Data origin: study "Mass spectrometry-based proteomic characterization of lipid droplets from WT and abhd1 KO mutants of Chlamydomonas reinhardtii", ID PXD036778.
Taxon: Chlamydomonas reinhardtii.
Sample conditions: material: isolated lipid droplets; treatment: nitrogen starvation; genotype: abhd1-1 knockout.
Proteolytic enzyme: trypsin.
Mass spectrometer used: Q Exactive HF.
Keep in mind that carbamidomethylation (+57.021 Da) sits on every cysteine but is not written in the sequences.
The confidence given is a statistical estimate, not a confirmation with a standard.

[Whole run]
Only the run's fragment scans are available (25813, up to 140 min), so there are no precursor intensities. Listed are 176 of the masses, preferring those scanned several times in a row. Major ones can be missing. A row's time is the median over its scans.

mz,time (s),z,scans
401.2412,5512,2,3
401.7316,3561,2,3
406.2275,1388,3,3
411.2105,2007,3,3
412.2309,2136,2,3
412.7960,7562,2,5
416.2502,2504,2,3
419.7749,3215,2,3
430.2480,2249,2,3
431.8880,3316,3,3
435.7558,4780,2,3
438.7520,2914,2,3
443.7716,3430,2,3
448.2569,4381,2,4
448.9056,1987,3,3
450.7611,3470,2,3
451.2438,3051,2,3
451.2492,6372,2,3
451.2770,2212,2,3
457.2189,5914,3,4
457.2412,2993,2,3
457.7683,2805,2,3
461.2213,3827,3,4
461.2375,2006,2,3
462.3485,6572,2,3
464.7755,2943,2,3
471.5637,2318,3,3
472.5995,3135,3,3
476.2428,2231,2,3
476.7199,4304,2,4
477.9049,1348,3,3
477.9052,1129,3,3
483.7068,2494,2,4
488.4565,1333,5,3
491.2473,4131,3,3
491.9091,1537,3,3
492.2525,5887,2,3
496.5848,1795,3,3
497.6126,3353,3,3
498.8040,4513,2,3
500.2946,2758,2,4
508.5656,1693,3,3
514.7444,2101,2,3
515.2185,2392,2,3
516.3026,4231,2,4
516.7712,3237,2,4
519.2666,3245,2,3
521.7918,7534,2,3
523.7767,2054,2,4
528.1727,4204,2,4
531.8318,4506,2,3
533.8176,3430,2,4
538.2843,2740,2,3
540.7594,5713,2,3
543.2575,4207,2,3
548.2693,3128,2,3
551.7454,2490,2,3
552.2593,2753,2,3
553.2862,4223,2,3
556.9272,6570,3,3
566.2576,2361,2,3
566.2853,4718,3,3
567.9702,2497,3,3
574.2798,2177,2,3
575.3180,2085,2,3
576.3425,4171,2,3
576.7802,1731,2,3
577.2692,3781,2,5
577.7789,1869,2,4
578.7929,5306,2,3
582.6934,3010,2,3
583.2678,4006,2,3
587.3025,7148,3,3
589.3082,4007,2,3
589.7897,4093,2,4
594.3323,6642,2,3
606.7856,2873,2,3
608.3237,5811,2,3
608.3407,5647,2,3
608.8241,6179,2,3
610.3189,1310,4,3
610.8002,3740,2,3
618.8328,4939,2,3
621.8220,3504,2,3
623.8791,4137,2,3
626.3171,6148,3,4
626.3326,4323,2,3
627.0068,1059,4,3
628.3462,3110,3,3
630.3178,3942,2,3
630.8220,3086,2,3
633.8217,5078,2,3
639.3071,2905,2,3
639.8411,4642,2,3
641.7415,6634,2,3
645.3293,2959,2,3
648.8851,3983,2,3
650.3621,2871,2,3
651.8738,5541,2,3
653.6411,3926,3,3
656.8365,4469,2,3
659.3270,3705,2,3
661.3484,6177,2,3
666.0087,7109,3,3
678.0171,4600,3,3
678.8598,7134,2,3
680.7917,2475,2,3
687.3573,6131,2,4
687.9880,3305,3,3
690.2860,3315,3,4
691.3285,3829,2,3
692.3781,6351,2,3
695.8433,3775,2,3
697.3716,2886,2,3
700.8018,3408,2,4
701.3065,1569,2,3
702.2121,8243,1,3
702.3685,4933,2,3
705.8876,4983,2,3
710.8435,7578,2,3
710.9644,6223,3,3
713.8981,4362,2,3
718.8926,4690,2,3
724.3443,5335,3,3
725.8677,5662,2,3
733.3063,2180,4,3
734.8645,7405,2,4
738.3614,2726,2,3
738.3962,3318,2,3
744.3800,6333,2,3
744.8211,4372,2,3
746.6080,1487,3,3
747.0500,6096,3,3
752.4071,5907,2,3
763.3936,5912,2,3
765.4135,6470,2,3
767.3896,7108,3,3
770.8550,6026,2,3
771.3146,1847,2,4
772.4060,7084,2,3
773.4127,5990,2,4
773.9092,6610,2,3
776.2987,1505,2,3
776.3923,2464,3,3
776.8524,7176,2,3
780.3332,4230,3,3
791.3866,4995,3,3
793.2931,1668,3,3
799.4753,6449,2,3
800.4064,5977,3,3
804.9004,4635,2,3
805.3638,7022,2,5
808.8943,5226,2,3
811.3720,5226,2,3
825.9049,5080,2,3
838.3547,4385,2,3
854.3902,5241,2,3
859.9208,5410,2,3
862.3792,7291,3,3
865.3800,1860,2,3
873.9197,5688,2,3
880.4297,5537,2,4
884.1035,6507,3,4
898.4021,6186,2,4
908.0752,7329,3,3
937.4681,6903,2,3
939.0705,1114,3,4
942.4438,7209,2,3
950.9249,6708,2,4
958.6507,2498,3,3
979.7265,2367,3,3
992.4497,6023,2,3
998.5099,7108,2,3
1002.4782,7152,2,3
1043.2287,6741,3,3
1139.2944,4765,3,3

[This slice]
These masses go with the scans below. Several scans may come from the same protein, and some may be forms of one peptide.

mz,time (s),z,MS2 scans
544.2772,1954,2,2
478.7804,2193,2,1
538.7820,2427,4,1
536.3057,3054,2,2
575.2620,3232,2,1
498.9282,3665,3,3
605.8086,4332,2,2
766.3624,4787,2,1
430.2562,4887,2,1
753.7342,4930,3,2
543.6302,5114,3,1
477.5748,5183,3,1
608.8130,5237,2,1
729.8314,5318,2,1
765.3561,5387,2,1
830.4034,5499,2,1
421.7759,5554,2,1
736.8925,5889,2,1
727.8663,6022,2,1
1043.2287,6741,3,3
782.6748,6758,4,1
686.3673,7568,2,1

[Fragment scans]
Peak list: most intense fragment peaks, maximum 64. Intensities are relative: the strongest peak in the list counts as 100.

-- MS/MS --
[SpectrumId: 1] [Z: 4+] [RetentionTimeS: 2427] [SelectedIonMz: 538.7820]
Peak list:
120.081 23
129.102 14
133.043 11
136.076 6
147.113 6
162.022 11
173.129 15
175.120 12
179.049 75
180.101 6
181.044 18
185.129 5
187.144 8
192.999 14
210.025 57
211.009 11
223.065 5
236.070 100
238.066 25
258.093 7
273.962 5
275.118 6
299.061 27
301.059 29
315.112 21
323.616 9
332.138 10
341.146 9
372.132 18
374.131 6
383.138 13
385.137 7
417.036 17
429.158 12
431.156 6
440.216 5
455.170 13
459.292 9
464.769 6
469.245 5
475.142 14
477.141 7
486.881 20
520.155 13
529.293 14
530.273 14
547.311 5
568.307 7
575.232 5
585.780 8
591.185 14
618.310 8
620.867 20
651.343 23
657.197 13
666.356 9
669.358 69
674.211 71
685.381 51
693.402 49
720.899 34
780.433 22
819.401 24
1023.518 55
Proposed peptide: TVKPENVTLM(+15.99)DQSPHQLAK
Match confidence: 90%
From: MPBQ/MSBQ methyltransferase (VTE3, Q6VPQ2)
Matched peaks: 129.102 -> y1-H2O, 147.113 -> y1, 173.129 -> a2, 341.146 -> internal-PEN, 440.216 -> internal-PENV, 459.292 -> y4, 585.780 -> y10^2, 651.343 -> y17^3, 669.358 -> b6, 693.402 -> y6, 780.433 -> y7, 1023.518 -> y9

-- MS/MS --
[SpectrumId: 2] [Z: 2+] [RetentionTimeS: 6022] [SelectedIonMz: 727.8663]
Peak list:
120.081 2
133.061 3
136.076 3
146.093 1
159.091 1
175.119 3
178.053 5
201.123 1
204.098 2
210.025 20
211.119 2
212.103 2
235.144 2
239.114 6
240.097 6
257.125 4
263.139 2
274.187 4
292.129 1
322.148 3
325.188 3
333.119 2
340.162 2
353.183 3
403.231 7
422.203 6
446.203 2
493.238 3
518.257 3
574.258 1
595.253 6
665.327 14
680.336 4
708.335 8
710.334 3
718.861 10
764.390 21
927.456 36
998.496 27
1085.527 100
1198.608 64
Proposed peptide: QQISAYVFDEVR
Match confidence: 99%
From: Band 7 domain-containing protein (CHLRE_16g690879v5, A0A2K3CW89)
Matched peaks: 120.081 -> imm. F, 136.076 -> imm. Y, 175.119 -> y1, 201.123 -> internal-IS, 235.144 -> internal-YV-CO, 239.114 -> b2-H2O, 240.097 -> b2-NH3, 257.125 -> b2, 263.139 -> internal-YV, 274.187 -> y2, 353.183 -> b3-NH3, 403.231 -> y3, 518.257 -> y4, 665.327 -> y5, 718.861 -> precursor-H2O^2, 764.390 -> y6, 927.456 -> y7, 998.496 -> y8, 1085.527 -> y9, 1198.608 -> y10

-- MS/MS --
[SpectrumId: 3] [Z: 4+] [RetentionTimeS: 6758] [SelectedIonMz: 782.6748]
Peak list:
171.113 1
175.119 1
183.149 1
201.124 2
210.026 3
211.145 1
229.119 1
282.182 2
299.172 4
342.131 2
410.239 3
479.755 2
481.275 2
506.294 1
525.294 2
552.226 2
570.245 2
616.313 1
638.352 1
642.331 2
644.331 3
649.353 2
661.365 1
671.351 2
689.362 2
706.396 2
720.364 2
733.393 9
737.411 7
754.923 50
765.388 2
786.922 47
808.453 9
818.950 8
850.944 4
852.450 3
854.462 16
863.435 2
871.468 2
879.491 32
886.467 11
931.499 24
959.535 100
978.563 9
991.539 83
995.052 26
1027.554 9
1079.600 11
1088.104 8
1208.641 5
Proposed peptide: AVQVGAYSLSVAPLAQPAVAM(+15.99)RPPPPPSPSR
Match confidence: 90%
From: Uncharacterized protein (CHLRE_07g324750v5, A0A2K3DJB0)
Matched peaks: 171.113 -> b2, 175.119 -> y1, 282.182 -> internal-APL, 299.172 -> b3, 410.239 -> internal-PLAQ, 644.331 -> y12-H2O^2, 661.365 -> y19^3, 671.351 -> b7-H2O, 689.362 -> b7, 720.364 -> y7-NH3, 754.923 -> y15-CH4SO^2, 786.922 -> y15^2, 818.950 -> y16-CH4SO^2, 850.944 -> y16^2, 871.468 -> b9-H2O, 886.467 -> y17^2, 931.499 -> y9, 959.535 -> y19-CH4SO^2, 991.539 -> y19^2

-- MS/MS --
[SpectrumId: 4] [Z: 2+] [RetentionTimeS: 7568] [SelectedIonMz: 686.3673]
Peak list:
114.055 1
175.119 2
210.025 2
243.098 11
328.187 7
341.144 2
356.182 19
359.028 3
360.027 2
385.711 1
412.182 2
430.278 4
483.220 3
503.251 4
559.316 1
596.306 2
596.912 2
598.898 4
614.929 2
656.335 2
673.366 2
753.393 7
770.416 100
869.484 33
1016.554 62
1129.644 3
Proposed peptide: (+42.01)-AEIFVPNEAALR
Match confidence: 99%
From: Uncharacterized protein (CHLRE_18g749397v5, A0A2K3CNJ8)
Matched peaks: 114.055 -> b1, 175.119 -> y1, 243.098 -> b2, 328.187 -> a3, 341.144 -> internal-PNE, 356.182 -> b3, 385.711 -> y7^2, 412.182 -> internal-PNEA, 430.278 -> y4, 483.220 -> internal-PNEAA, 503.251 -> b4, 559.316 -> y5, 596.306 -> internal-PNEAAL, 656.335 -> y6-NH3, 673.366 -> y6, 753.393 -> y7-NH3, 770.416 -> y7, 869.484 -> y8, 1016.554 -> y9, 1129.644 -> y10

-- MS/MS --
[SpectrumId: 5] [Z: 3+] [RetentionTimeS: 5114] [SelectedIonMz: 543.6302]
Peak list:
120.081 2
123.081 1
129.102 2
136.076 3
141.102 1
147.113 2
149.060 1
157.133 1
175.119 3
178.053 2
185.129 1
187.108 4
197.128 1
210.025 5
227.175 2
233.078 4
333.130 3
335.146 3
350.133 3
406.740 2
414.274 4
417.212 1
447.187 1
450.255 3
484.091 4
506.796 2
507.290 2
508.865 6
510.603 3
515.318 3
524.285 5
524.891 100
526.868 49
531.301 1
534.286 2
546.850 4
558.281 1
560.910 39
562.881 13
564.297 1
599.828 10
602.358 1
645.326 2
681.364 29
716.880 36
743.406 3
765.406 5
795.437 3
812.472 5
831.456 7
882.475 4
Proposed peptide: VPAYDALSPLEAARR
Match confidence: 99%
From: a variant or close relative of protein-S-isoprenylcysteine alpha-carbonyl methylesterase (CHLRE_02g119050v5, A0A2K3E3N0)
Matched peaks: 136.076 -> imm. Y, 175.119 -> y1, 197.128 -> b2, 350.133 -> internal-AYD, 406.740 -> y7^2, 447.187 -> internal-PAYD, 450.255 -> y8^2, 506.796 -> y9^2, 510.603 -> y14^3, 599.828 -> y11^2, 681.364 -> y12^2, 716.880 -> y13^2, 765.406 -> y14^2, 812.472 -> y7, 882.475 -> y8-NH3

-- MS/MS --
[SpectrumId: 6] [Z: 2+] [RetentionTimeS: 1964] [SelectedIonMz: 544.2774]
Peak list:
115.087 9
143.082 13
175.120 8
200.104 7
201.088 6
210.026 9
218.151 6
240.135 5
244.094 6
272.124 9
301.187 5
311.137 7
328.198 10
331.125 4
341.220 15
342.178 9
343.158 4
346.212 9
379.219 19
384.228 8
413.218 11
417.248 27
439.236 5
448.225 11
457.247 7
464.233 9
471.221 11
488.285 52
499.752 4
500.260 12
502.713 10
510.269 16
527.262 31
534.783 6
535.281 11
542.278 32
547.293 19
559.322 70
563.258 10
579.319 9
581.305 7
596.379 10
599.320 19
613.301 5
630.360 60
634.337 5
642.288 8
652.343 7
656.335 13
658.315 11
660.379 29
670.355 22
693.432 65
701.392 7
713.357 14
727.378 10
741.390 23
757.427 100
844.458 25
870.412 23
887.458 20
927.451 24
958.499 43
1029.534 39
Proposed peptide: AGDSPLVM(+15.99)GPK
Match confidence: 99%
From: MPBQ/MSBQ methyltransferase (VTE3, Q6VPQ2)
Matched peaks: 244.094 -> b3, 301.187 -> y3, 331.125 -> b4, 379.219 -> y7^2, 384.228 -> y4-CH4SO, 448.225 -> y4, 457.247 -> internal-PLVM(+15.99), 499.752 -> y10-H2O^2, 535.281 -> precursor-H2O^2, 547.293 -> y5, 596.379 -> y6-CH4SO, 660.379 -> y6, 693.432 -> y7-CH4SO, 757.427 -> y7, 844.458 -> y8

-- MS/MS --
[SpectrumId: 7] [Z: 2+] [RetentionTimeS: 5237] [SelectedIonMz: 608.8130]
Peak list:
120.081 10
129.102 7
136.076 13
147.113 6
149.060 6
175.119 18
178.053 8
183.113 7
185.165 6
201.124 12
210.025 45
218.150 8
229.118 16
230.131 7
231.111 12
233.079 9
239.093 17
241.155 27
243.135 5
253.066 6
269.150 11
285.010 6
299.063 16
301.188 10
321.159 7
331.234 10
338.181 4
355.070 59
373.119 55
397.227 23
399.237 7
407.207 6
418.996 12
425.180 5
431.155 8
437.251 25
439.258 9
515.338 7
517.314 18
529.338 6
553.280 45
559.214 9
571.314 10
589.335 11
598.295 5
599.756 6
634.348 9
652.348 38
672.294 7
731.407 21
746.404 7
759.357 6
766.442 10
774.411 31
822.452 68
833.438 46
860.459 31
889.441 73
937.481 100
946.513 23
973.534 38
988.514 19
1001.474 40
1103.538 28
Proposed peptide: LDVDEQWLAK
Match confidence: 99%
From: a variant or close relative of MICOS complex subunit MIC60 (CHLRE_08g358950v5, A0A2K3DGB1)
Matched peaks: 129.102 -> y1-H2O, 147.113 -> y1, 201.124 -> a2, 218.150 -> y2, 229.118 -> b2, 331.234 -> y3, 517.314 -> y4, 774.411 -> y6, 889.441 -> y7, 988.514 -> y8, 1103.538 -> y9

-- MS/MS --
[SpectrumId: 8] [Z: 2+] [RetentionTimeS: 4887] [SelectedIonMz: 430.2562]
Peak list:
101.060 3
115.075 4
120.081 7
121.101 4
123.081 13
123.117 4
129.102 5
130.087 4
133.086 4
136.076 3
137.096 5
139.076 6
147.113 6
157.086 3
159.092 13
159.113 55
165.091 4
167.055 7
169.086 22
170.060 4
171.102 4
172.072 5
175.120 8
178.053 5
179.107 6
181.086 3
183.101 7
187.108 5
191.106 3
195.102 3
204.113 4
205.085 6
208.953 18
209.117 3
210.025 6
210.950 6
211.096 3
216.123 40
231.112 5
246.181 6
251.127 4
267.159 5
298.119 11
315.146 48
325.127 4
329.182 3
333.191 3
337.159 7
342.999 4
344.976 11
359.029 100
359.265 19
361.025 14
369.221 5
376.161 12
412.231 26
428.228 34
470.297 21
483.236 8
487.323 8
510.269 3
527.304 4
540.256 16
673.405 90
Proposed peptide: SVWQLVK
Match confidence: 99%
From: Uncharacterized protein (CHLRE_18g749397v5, A0A2K3CNJ8)
Matched peaks: 129.102 -> y1-H2O, 130.087 -> y1-NH3, 147.113 -> y1, 159.092 -> imm. W, 159.113 -> a2, 187.108 -> b2, 246.181 -> y2, 359.265 -> y3, 428.228 -> internal-WQL, 470.297 -> y4-NH3, 483.236 -> b4-H2O, 487.323 -> y4, 673.405 -> y5

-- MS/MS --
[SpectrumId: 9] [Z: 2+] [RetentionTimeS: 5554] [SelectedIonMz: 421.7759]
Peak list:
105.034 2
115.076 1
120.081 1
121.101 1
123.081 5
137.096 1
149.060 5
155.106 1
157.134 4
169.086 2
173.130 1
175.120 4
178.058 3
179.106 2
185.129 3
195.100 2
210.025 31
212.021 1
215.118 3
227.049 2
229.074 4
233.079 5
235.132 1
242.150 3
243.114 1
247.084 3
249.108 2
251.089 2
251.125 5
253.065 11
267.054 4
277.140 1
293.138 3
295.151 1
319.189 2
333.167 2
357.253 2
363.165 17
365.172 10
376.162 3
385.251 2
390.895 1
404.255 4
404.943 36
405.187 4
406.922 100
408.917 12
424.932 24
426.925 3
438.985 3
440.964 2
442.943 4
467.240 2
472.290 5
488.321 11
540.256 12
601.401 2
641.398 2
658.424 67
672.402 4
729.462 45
Proposed peptide: LAGLSLLR
Match confidence: 98%
From: protein-S-isoprenylcysteine alpha-carbonyl methylesterase (CHLRE_02g119050v5, A0A2K3E3N0)
Matched peaks: 157.134 -> a2, 175.120 -> y1, 185.129 -> b2, 242.150 -> b3, 488.321 -> y4, 601.401 -> y5, 641.398 -> y6-NH3, 658.424 -> y6, 729.462 -> y7

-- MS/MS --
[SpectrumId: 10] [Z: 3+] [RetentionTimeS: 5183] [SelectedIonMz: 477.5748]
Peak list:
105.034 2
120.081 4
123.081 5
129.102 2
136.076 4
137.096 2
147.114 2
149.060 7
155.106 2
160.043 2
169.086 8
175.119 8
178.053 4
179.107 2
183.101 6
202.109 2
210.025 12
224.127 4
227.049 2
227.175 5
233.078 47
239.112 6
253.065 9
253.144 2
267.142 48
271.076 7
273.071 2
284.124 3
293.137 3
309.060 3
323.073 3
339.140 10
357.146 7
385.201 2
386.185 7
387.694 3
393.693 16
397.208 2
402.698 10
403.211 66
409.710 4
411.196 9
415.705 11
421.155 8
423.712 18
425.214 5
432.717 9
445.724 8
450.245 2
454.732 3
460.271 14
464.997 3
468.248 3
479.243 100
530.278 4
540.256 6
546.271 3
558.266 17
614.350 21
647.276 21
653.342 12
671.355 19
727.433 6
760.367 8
Proposed peptide: THTAFLLEDPMR
Match confidence: 99%
From: protein-S-isoprenylcysteine alpha-carbonyl methylesterase (CHLRE_02g119050v5, A0A2K3E3N0)
Matched peaks: 120.081 -> imm. F, 175.119 -> y1, 202.109 -> y3^2, 239.112 -> b2, 385.201 -> y3-H2O, 386.185 -> y3-NH3, 403.211 -> y3, 411.196 -> b4, 540.256 -> b5-H2O, 546.271 -> y9^2, 558.266 -> b5, 647.276 -> y5, 653.342 -> b6-H2O, 671.355 -> b6, 760.367 -> y6

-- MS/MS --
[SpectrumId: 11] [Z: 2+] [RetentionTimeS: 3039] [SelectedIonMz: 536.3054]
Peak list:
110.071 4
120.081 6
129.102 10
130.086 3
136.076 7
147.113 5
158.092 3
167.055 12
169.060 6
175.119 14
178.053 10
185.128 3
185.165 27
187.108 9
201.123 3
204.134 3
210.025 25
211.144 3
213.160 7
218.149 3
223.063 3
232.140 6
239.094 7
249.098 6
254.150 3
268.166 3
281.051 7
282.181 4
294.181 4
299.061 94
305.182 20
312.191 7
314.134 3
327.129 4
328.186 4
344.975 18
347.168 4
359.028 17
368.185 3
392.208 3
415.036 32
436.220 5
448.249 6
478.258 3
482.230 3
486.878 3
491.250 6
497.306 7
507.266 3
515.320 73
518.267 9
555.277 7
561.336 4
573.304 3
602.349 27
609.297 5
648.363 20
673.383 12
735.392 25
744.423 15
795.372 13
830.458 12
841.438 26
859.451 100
Proposed peptide: not identified

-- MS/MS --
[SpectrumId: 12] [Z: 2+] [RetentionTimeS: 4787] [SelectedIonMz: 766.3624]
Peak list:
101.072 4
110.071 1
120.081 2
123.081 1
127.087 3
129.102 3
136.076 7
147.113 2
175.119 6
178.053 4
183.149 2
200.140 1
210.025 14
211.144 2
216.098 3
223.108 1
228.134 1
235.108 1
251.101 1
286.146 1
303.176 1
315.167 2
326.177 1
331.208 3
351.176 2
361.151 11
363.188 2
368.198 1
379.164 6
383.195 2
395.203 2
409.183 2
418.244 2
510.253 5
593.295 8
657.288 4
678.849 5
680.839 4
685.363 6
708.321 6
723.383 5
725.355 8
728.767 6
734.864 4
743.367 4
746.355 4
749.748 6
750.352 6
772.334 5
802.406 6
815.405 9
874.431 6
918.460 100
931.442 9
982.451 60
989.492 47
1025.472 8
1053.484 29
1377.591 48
Proposed peptide: YSQVAPLDM(+15.99)FSEK as its M+1 isotope
Match confidence: 99%
From: fumarate hydratase (CHLRE_06g254400v5, A8HYA9)
Matched peaks: 101.072 -> imm. Q, 120.081 -> imm. F, 129.102 -> y1-H2O, 136.076 -> imm. Y, 147.113 -> y1, 223.108 -> a2, 251.101 -> b2, 315.167 -> internal-SQV, 361.151 -> b3-H2O, 363.188 -> y3, 379.164 -> b3, 510.253 -> y4, 593.295 -> y5-CH4SO, 657.288 -> y5, 708.321 -> y6-CH4SO, 874.431 -> b8, 982.451 -> y8, 989.492 -> y9-CH4SO, 1053.484 -> y9

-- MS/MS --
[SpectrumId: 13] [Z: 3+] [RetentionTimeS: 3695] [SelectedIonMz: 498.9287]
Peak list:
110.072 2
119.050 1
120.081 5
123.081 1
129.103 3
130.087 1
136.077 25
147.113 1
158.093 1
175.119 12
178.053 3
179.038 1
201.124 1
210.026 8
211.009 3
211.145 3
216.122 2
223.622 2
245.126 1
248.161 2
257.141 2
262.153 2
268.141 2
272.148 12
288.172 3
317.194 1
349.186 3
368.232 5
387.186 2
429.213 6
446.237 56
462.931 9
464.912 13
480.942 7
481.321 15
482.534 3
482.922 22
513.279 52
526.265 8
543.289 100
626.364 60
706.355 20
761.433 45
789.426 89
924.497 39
Proposed peptide: QRLDLYYPPSSR
Match confidence: 99%
From: protein-S-isoprenylcysteine alpha-carbonyl methylesterase (CHLRE_02g119050v5, A0A2K3E3N0)
Matched peaks: 136.077 -> imm. Y, 158.093 -> y1-NH3, 175.119 -> y1, 223.622 -> y4^2, 245.126 -> y2-NH3, 257.141 -> b4^2, 262.153 -> y2, 268.141 -> b2-NH3, 272.148 -> y5^2, 349.186 -> y3, 429.213 -> y4-NH3, 446.237 -> y4, 513.279 -> b4, 526.265 -> y5-NH3, 543.289 -> y5, 626.364 -> b5, 706.355 -> y6, 761.433 -> a6, 789.426 -> b6

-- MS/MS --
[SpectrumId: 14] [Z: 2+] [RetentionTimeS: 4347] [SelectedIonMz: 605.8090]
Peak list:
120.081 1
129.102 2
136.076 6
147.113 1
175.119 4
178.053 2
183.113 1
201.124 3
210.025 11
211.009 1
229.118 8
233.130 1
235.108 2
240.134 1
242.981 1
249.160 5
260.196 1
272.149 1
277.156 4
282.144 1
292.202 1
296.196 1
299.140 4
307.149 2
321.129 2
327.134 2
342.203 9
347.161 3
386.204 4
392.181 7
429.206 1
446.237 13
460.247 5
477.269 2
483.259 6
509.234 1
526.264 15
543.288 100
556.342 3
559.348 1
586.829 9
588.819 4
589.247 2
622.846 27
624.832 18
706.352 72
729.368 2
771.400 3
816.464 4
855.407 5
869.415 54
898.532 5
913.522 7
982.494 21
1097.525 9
Relative to scan 13, this peptide measures about 284.16 Da lighter. Recurring here: that scan's y1, y4, y5, y5^2 and y6. Moved by the same mass: scan 13's b4 to 229.118 (b2 here), b5 to 342.203 (b3 here).
Proposed peptide: LDLYYPPSSR
Match confidence: 99%
From: protein-S-isoprenylcysteine alpha-carbonyl methylesterase (CHLRE_02g119050v5, A0A2K3E3N0)
Matched peaks: 136.076 -> imm. Y, 175.119 -> y1, 201.124 -> a2, 229.118 -> b2, 249.160 -> internal-LY-CO, 272.149 -> y5^2, 277.156 -> internal-LY, 282.144 -> internal-PPS, 299.140 -> internal-YY-CO, 327.134 -> internal-YY, 342.203 -> b3, 392.181 -> internal-DLY, 429.206 -> y4-NH3, 446.237 -> y4, 526.264 -> y5-NH3, 543.288 -> y5, 706.352 -> y6, 869.415 -> y7, 982.494 -> y8, 1097.525 -> y9

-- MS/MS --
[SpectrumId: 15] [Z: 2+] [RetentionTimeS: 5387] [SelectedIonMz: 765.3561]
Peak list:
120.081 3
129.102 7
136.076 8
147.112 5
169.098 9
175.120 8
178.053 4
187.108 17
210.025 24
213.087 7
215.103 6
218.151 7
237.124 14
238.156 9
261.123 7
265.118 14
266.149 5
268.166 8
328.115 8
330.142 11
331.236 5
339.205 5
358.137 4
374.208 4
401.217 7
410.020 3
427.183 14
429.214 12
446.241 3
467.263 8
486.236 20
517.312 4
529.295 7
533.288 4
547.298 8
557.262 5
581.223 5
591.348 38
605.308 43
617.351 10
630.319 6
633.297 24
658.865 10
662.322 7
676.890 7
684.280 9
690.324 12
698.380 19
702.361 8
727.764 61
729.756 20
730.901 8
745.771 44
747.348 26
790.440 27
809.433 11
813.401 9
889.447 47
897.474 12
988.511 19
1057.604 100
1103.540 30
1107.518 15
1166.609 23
Proposed peptide: DVDPDVDEQWLAK
Match confidence: 99%
From: MICOS complex subunit MIC60 (CHLRE_08g358950v5, A0A2K3DGB1)
Matched peaks: 129.102 -> y1-H2O, 147.112 -> y1, 187.108 -> a2, 215.103 -> b2, 218.151 -> y2, 331.236 -> y3, 427.183 -> b4, 517.312 -> y4, 889.447 -> y7, 988.511 -> y8, 1103.540 -> y9

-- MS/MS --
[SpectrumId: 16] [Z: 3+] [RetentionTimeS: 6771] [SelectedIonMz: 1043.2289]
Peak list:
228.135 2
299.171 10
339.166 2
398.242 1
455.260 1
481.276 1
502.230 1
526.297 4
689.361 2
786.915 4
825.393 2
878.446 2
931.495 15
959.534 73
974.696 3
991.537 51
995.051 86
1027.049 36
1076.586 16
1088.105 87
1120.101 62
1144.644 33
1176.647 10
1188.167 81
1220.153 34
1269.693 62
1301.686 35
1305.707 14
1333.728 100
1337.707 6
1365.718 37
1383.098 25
Same neutral mass as scan 3, at another charge and at about the same time. Shared peaks include that scan's b3, b7, y9, y15^2 and y19^2.
Proposed peptide: AVQVGAYSLSVAPLAQPAVAM(+15.99)RPPPPPSPSR
Match confidence: 90%
From: Uncharacterized protein (CHLRE_07g324750v5, A0A2K3DJB0)
Matched peaks: 228.135 -> internal-VGA, 299.171 -> b3, 398.242 -> b4, 455.260 -> b5, 526.297 -> b6, 689.361 -> b7, 786.915 -> y15^2, 931.495 -> y9, 959.534 -> y19-CH4SO^2, 991.537 -> y19^2, 995.051 -> y20-CH4SO^2, 1027.049 -> y20^2, 1076.586 -> y21^2, 1088.105 -> y22-CH4SO^2, 1120.101 -> y22^2, 1144.644 -> y23-CH4SO^2, 1176.647 -> y23^2, 1188.167 -> y24-CH4SO^2, 1220.153 -> y24^2, 1269.693 -> y25-CH4SO^2, 1301.686 -> y25^2, 1333.728 -> y27-CH4SO^2, 1365.718 -> y27^2

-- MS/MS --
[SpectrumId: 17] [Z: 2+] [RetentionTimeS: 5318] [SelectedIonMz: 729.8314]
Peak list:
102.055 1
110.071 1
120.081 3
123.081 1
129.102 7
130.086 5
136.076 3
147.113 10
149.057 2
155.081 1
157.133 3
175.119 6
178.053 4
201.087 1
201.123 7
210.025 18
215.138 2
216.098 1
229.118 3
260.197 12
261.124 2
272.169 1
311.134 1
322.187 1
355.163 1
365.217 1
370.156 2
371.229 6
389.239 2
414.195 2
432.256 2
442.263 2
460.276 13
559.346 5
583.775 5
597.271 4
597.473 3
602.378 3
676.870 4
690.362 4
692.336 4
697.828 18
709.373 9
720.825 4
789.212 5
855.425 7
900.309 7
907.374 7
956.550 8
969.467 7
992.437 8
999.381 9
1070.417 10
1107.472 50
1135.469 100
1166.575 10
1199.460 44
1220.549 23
Proposed peptide: DLNM(+15.99)DCIVAEIK with a sodium ion in place of a proton (+21.982 Da); the site is not settled
Match confidence: 90%
Matched peaks: 102.055 -> imm. E, 129.102 -> y1-H2O, 130.086 -> y1-NH3, 147.113 -> y1, 201.123 -> a2, 229.118 -> b2, 260.197 -> y2, 371.229 -> y3-H2O, 389.239 -> y3, 442.263 -> y4-H2O, 460.276 -> y4, 559.346 -> y5, 697.828 -> precursor-CH4SO^2, 720.825 -> precursor-H2O^2, 900.309 -> b7, 969.467 -> y8, 999.381 -> b8, 1070.417 -> b9, 1135.469 -> b10-CH4SO, 1199.460 -> b10

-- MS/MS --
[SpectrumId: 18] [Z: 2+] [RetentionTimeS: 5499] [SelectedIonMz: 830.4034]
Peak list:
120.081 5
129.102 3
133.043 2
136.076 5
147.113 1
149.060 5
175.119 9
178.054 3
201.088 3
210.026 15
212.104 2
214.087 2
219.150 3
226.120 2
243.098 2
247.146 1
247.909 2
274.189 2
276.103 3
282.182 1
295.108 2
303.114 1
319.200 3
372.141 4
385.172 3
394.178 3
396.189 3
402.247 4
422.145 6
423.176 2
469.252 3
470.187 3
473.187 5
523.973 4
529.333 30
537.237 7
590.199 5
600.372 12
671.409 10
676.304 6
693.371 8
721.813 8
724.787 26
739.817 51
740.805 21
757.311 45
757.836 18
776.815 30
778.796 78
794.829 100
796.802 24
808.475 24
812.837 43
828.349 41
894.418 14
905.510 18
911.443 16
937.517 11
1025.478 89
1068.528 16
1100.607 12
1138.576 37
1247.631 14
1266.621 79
Proposed peptide: VFM(+15.99)QLNW(+31.99)YQQVR
Match confidence: 90%
From: Uncharacterized protein (CHLRE_18g749397v5, A0A2K3CNJ8)
Matched peaks: 120.081 -> imm. F, 136.076 -> imm. Y, 175.119 -> y1, 219.150 -> a2, 247.146 -> b2, 274.189 -> y2, 394.178 -> b3, 402.247 -> y3, 693.371 -> y5, 894.418 -> y6-NH3, 911.443 -> y6, 1025.478 -> y7, 1138.576 -> y8, 1266.621 -> y9

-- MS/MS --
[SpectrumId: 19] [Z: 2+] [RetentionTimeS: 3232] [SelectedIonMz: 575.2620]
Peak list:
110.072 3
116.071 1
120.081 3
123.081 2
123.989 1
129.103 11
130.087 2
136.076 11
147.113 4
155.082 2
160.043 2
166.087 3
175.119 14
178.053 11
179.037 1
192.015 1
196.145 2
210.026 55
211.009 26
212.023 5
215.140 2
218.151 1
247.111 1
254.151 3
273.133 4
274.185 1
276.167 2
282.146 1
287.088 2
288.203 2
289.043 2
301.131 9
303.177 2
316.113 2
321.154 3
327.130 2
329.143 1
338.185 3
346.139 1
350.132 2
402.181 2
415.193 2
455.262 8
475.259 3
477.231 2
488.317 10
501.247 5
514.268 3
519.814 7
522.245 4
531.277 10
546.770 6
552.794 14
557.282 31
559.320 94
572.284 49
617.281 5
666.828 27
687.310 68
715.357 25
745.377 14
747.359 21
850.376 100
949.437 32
Proposed peptide: EAVYDAYYR
Match confidence: 99%
From: Band 7 domain-containing protein (CHLRE_16g690879v5, A0A2K3CW89)
Matched peaks: 136.076 -> imm. Y, 175.119 -> y1, 282.146 -> b3-H2O, 321.154 -> y2-NH3, 338.185 -> y2, 501.247 -> y3, 572.284 -> y4, 687.310 -> y5, 850.376 -> y6, 949.437 -> y7

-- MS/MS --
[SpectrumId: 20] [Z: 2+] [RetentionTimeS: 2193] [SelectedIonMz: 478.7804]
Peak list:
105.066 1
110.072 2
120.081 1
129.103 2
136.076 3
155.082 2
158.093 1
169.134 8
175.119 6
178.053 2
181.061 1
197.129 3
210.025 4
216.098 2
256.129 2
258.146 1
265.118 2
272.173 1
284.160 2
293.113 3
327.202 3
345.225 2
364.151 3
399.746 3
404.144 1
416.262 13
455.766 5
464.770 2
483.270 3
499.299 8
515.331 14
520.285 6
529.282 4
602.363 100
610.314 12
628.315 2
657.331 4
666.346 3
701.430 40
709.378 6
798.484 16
Proposed peptide: TGPVSVAVAR
Match confidence: 99%
From: MICOS complex subunit MIC60 (CHLRE_08g358950v5, A0A2K3DGB1)
Matched peaks: 155.082 -> internal-GP, 158.093 -> y1-NH3, 169.134 -> internal-PV-CO, 175.119 -> y1, 197.129 -> internal-PV, 256.129 -> b3, 258.146 -> internal-SVA, 284.160 -> internal-PVS, 345.225 -> y3, 399.746 -> y8^2, 416.262 -> y4, 515.331 -> y5, 602.363 -> y6, 701.430 -> y7, 798.484 -> y8

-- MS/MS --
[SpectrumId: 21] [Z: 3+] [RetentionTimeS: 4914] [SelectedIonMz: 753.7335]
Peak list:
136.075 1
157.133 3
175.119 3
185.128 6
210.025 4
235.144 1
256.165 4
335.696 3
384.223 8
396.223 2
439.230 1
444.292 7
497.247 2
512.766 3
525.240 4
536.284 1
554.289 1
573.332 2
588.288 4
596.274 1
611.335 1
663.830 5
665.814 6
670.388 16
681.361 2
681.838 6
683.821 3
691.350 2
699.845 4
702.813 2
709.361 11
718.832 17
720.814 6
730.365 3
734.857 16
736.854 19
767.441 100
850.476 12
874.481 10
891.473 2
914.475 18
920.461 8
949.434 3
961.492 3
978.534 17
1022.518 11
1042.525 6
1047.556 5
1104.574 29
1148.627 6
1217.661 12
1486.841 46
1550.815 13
Proposed peptide: LAAASASHPLQGIQM(+15.99)PPEGVLR
Match confidence: 99%
From: Uncharacterized protein (CHLRE_07g324750v5, A0A2K3DJB0)
Matched peaks: 157.133 -> a2, 175.119 -> y1, 185.128 -> b2, 256.165 -> b3, 335.696 -> y6^2, 384.223 -> y7^2, 396.223 -> b5-H2O, 444.292 -> y4, 512.766 -> y9-H2O^2, 554.289 -> b7-H2O, 573.332 -> y5, 670.388 -> y6, 691.350 -> b8-H2O, 709.361 -> b8, 767.441 -> y7, 850.476 -> y8-CH4SO, 914.475 -> y8, 978.534 -> y9-CH4SO, 1042.525 -> y9, 1047.556 -> b11, 1104.574 -> b12, 1217.661 -> b13, 1486.841 -> y14-CH4SO

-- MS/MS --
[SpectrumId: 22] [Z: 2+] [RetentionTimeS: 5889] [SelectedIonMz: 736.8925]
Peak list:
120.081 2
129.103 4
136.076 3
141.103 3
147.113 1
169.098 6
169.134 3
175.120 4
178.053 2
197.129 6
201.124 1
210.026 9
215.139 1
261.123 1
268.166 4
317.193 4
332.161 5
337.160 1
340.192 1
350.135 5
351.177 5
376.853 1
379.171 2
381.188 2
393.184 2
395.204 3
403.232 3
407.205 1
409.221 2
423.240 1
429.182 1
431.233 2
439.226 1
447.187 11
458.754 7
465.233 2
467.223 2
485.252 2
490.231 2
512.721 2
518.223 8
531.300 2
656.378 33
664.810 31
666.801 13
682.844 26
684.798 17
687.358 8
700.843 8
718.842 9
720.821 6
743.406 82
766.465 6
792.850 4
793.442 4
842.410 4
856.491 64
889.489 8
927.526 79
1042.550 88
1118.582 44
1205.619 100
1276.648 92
Against scan 5, this peptide measures about 156.10 Da lighter. Shared peaks include that scan's b2 and y1. Moved by the same mass, divided by the ion's charge: that scan's y7 to 656.378 (y6 here), y14^2 to 687.358 (y13^2 here).
Proposed peptide: VPAYDALSPLEAAR
Match confidence: 99%
From: a variant or close relative of protein-S-isoprenylcysteine alpha-carbonyl methylesterase (CHLRE_02g119050v5, A0A2K3E3N0)
Matched peaks: 136.076 -> imm. Y, 141.103 -> internal-PA-CO, 169.098 -> internal-PA, 169.134 -> a2, 175.120 -> y1, 197.129 -> b2, 201.124 -> internal-LS, 268.166 -> b3, 317.193 -> y3, 332.161 -> internal-PAY, 350.135 -> internal-AYD, 403.232 -> a4, 431.233 -> b4, 447.187 -> internal-PAYD, 518.223 -> internal-PAYDA, 656.378 -> y6, 687.358 -> y13^2, 743.406 -> y7, 856.491 -> y8, 927.526 -> y9, 1042.550 -> y10, 1205.619 -> y11, 1276.648 -> y12

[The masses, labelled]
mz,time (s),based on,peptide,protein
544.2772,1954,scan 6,AGDSPLVM(+15.99)GPK,VTE3
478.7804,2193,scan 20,TGPVSVAVAR,MICOS complex subunit MIC60 (A0A2K3DGB1)
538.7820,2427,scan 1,TVKPENVTLM(+15.99)DQSPHQLAK,VTE3
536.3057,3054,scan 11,unlabelled,-
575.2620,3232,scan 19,EAVYDAYYR,Band 7 domain-containing protein (A0A2K3CW89)
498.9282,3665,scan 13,QRLDLYYPPSSR,protein-S-isoprenylcysteine alpha-carbonyl methylesterase (A0A2K3E3N0)
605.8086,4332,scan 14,LDLYYPPSSR,protein-S-isoprenylcysteine alpha-carbonyl methylesterase (A0A2K3E3N0)
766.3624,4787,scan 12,YSQVAPLDM(+15.99)FSEK as its M+1 isotope,fumarate hydratase (A8HYA9)
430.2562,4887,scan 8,SVWQLVK,Uncharacterized protein (A0A2K3CNJ8)
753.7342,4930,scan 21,LAAASASHPLQGIQM(+15.99)PPEGVLR,Uncharacterized protein (A0A2K3DJB0)
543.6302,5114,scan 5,VPAYDALSPLEAARR,a variant or close relative of protein-S-isoprenylcysteine alpha-carbonyl methylesterase (A0A2K3E3N0)
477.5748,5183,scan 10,THTAFLLEDPMR,protein-S-isoprenylcysteine alpha-carbonyl methylesterase (A0A2K3E3N0)
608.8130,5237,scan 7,LDVDEQWLAK,a variant or close relative of MICOS complex subunit MIC60 (A0A2K3DGB1)
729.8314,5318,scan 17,DLNM(+15.99)DCIVAEIK with a sodium ion in place of a proton (+21.982 Da) (unlocalised),-
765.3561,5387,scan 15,DVDPDVDEQWLAK,MICOS complex subunit MIC60 (A0A2K3DGB1)
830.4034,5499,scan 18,VFM(+15.99)QLNW(+31.99)YQQVR,Uncharacterized protein (A0A2K3CNJ8)
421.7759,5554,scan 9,LAGLSLLR,protein-S-isoprenylcysteine alpha-carbonyl methylesterase (A0A2K3E3N0)
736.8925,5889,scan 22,VPAYDALSPLEAAR,a variant or close relative of protein-S-isoprenylcysteine alpha-carbonyl methylesterase (A0A2K3E3N0)
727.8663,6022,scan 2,QQISAYVFDEVR,Band 7 domain-containing protein (A0A2K3CW89)
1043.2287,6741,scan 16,AVQVGAYSLSVAPLAQPAVAM(+15.99)RPPPPPSPSR,Uncharacterized protein (A0A2K3DJB0)
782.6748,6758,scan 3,AVQVGAYSLSVAPLAQPAVAM(+15.99)RPPPPPSPSR,Uncharacterized protein (A0A2K3DJB0)
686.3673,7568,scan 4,(+42.01)-AEIFVPNEAALR,Uncharacterized protein (A0A2K3CNJ8)

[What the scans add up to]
- Scans 1 and 6: 2 peptides of MPBQ/MSBQ methyltransferase (VTE3, Q6VPQ2). These scans cover residues 130-148 and 279-289 of its 337 residues.
- Scans 2 and 19: 2 peptides of Band 7 domain-containing protein (CHLRE_16g690879v5, A0A2K3CW89). These scans cover residues 81-89 and 95-106 of its 342 residues.
- Scans 3, 16 and 21: 2 peptides of Uncharacterized protein (CHLRE_07g324750v5, A0A2K3DJB0). These scans cover residues 30-51 and 135-165 of its 382 residues.
- Scans 4, 8 and 18: 3 peptides of Uncharacterized protein (CHLRE_18g749397v5, A0A2K3CNJ8). These scans cover residues 2-13, 259-265 and 290-301 of its 304 residues.
- Scans 5, 9, 10, 13, 14 and 22: 6 peptides of protein-S-isoprenylcysteine alpha-carbonyl methylesterase (CHLRE_02g119050v5, A0A2K3E3N0) or of its close relatives.
- Scans 7, 15 and 20: 3 peptides of MICOS complex subunit MIC60 (CHLRE_08g358950v5, A0A2K3DGB1) or of its close relatives.